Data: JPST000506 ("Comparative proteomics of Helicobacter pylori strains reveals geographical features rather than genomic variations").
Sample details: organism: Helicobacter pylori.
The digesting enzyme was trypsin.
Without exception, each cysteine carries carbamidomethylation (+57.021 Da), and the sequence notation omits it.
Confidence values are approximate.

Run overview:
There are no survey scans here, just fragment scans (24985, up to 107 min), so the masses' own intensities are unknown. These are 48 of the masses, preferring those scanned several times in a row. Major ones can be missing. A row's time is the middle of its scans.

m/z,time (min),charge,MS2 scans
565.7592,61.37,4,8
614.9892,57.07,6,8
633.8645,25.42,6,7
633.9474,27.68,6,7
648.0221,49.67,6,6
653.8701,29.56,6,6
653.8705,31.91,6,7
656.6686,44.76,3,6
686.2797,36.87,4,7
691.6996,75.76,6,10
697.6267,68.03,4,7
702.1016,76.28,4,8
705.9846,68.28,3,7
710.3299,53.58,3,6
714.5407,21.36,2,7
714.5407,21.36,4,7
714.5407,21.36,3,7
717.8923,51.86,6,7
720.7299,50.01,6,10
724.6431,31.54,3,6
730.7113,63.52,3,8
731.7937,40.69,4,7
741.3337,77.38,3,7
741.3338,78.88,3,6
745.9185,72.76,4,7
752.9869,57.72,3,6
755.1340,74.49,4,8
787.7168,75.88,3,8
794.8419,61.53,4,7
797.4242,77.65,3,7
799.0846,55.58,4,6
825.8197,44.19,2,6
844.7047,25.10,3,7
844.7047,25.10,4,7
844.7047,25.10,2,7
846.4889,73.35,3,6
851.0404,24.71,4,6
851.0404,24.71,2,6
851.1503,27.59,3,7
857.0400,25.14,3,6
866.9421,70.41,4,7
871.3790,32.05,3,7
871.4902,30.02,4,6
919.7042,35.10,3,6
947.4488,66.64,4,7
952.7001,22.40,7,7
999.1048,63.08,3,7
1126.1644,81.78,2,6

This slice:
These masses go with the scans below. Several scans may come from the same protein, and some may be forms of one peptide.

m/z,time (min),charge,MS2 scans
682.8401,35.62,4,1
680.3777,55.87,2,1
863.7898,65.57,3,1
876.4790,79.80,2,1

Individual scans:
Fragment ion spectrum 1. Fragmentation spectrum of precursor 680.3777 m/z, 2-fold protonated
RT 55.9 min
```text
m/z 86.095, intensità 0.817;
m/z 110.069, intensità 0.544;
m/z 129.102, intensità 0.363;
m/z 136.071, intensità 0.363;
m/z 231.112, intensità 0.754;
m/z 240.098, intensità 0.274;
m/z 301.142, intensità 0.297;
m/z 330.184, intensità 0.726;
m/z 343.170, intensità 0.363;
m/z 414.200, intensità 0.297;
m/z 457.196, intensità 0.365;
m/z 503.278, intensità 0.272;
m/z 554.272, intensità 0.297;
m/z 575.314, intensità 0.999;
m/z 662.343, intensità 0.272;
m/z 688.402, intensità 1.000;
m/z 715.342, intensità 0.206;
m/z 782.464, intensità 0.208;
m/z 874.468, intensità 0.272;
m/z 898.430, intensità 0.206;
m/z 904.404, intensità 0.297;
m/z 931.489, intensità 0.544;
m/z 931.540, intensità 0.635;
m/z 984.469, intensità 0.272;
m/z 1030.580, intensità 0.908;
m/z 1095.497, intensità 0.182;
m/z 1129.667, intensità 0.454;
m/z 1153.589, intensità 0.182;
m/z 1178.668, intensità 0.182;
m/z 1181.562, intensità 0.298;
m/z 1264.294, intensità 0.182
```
Best hit: MVVVGWLGVNSAK
Estimated probability: 0.99
From: Disulfide isomerase/thiol-disulfide oxidase (HPATCC43504_01515, A0AAD1DFH8)
What each peak is: {"y6+": 575.31, "y7+": 688.40, "y8+": 874.47, "y9+": 931.49, "y10+": 1030.58, "b2+": 231.11, "b3+": 330.18, "y1-H2O+": 129.10, "L/I immonium": 86.10}

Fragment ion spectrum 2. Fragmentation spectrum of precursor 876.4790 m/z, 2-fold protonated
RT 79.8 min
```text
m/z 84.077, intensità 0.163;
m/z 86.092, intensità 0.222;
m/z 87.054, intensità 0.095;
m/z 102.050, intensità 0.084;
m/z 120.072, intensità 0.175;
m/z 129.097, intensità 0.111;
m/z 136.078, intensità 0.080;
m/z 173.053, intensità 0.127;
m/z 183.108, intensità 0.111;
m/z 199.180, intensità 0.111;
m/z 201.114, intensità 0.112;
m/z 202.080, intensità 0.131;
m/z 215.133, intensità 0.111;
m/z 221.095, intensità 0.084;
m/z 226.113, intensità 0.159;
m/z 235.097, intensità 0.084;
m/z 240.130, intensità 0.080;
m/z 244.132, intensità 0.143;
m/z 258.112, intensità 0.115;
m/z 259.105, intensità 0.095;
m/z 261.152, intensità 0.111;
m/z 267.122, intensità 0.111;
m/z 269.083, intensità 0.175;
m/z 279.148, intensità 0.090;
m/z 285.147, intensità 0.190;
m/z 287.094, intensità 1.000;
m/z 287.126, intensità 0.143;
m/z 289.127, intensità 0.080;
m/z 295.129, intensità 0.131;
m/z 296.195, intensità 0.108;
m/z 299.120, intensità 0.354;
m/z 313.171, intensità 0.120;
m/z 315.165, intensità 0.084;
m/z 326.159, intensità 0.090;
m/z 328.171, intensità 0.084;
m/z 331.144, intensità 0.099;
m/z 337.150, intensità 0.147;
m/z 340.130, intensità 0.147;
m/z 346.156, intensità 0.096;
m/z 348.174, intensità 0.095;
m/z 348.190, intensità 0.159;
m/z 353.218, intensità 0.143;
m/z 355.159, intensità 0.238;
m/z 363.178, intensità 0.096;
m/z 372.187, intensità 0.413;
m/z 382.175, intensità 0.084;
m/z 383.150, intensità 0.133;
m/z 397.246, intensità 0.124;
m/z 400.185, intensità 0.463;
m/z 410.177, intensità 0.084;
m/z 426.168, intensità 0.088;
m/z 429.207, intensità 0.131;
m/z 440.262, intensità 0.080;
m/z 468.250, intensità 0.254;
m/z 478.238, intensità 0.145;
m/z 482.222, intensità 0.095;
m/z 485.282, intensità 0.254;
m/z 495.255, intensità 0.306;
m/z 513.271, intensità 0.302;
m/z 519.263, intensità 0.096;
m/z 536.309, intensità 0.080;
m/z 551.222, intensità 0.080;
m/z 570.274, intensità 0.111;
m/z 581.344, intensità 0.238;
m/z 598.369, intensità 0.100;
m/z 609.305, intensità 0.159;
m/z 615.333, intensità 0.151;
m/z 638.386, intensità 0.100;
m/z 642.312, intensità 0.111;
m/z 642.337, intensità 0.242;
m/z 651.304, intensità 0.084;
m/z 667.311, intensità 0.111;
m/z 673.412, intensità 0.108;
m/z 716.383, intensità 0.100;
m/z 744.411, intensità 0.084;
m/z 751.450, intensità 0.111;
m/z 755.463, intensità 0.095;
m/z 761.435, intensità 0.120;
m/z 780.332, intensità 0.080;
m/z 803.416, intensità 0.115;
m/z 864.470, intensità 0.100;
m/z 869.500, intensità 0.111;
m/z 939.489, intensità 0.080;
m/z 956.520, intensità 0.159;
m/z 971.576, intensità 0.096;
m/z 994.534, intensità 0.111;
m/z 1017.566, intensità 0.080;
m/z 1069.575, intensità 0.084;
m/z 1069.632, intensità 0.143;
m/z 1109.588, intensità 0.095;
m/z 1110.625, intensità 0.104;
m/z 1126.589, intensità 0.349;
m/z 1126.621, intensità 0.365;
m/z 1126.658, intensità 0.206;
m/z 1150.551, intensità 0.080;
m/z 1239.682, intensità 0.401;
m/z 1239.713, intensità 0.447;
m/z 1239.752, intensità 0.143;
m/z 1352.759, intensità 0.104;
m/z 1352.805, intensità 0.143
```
Best hit: DGNLIIGLSNIFFSNK
Estimated probability: 0.99
From: Disulfide isomerase/thiol-disulfide oxidase (HPATCC43504_01515, A0AAD1DFH8)
What each peak is: {"y2+": 261.15, "y3+": 348.19, "y4+": 495.26, "y5+": 642.34, "y9+": 1069.58, "y10+": 1126.59, "y11+": 1239.68, "y12+": 1352.76, "b2+": 173.05, "b3+": 287.09, "b4+": 400.19, "b5+": 513.27, "b11+": 1110.63, "y2-NH3+": 244.13, "y4-NH3+": 478.24, "b3-H2O+": 269.08, "b4-H2O+": 382.18, "b4-NH3+": 383.15, "a3+": 259.11, "a4+": 372.19, "int(LSN)": 315.17}

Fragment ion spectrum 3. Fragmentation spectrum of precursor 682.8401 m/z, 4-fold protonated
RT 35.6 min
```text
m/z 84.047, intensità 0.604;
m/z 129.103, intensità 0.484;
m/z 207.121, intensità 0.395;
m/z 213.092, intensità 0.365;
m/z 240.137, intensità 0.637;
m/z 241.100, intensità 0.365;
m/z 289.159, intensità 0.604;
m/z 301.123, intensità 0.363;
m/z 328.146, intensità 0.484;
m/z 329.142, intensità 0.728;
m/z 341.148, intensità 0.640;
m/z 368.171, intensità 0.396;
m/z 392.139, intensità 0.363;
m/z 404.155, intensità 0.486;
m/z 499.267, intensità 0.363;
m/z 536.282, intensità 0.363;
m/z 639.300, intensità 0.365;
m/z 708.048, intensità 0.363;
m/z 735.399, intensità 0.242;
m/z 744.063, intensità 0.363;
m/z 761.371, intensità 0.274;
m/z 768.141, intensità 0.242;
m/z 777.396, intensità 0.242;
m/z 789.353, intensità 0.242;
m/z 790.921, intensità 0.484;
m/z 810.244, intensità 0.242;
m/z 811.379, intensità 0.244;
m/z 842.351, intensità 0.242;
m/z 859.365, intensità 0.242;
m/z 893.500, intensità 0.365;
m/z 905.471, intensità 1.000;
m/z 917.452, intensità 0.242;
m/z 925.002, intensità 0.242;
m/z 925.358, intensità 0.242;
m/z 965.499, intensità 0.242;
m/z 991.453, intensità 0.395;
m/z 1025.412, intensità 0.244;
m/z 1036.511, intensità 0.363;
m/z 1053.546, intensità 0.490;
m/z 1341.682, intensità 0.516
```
Best hit: VDNAVASFDPDQKPIVDKNDRDNR
Estimated probability: 0.90
From: a variant or close relative of Cag pathogenicity island protein (cagA, Q8KZI6)
What each peak is: {"y2+": 289.16, "y6+": 789.35, "y7+": 917.45, "y11+": 1341.68, "y12++": 735.40, "y15++": 905.47, "y17++": 1036.51, "b3+": 329.14, "y13-NH3++": 790.92, "b7-H2O+": 639.30}

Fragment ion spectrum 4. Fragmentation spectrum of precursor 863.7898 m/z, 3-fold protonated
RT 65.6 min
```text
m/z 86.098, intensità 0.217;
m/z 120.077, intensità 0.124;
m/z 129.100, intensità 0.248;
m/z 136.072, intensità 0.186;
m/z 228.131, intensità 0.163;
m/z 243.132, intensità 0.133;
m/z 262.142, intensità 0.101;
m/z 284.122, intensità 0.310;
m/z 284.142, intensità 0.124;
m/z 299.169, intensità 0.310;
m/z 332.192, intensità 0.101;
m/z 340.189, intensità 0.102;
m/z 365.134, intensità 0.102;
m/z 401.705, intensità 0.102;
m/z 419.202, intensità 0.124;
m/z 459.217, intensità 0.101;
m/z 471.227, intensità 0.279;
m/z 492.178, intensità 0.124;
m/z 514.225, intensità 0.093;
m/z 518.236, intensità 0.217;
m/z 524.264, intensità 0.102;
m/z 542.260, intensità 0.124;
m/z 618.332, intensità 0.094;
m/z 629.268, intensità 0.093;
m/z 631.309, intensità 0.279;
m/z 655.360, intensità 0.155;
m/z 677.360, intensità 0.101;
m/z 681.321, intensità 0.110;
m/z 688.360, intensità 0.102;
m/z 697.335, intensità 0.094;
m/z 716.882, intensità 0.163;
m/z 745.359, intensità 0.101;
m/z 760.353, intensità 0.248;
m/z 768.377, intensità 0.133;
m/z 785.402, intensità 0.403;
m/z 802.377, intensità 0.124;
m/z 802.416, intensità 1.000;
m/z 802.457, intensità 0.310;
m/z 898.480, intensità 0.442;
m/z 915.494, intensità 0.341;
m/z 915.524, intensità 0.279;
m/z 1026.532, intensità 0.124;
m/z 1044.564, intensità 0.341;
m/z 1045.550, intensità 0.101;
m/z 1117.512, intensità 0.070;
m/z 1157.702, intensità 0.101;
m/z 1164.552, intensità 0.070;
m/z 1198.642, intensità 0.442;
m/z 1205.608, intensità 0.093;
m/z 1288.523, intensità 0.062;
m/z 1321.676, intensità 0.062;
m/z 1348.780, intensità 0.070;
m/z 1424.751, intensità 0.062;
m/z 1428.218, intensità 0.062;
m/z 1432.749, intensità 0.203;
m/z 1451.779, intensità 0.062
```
Best hit: LNAIFNEIPADYAIELPSTNAANK
Estimated probability: 0.90
From: a variant or close relative of Disulfide isomerase/thiol-disulfide oxidase (HPATCC43504_01515, A0AAD1DFH8)
What each peak is: {"y3+": 332.19, "y6+": 618.33, "y8++": 401.71, "b2+": 228.13, "b3+": 299.17, "b7+": 802.42, "b8+": 915.49, "y1-H2O+": 129.10, "y10-H2O+": 1026.53, "y14-NH3++": 745.36, "b6-H2O+": 655.36, "b8-NH3+": 898.48, "int(PAD)": 284.12, "int(EIP)": 340.19, "int(PSTNAA)": 542.26, "int(PADYAI)": 631.31, "L/I immonium": 86.10}

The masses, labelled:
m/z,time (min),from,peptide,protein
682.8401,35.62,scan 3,VDNAVASFDPDQKPIVDKNDRDNR,a variant or close relative of cagA
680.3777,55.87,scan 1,MVVVGWLGVNSAK,Disulfide isomerase/thiol-disulfide oxidase (A0AAD1DFH8)
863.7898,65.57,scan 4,LNAIFNEIPADYAIELPSTNAANK,a variant or close relative of Disulfide isomerase/thiol-disulfide oxidase (A0AAD1DFH8)
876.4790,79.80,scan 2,DGNLIIGLSNIFFSNK,Disulfide isomerase/thiol-disulfide oxidase (A0AAD1DFH8)

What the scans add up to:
- Scans 1, 2 and 4: 3 peptides of Disulfide isomerase/thiol-disulfide oxidase (HPATCC43504_01515, A0AAD1DFH8) or of its close relatives.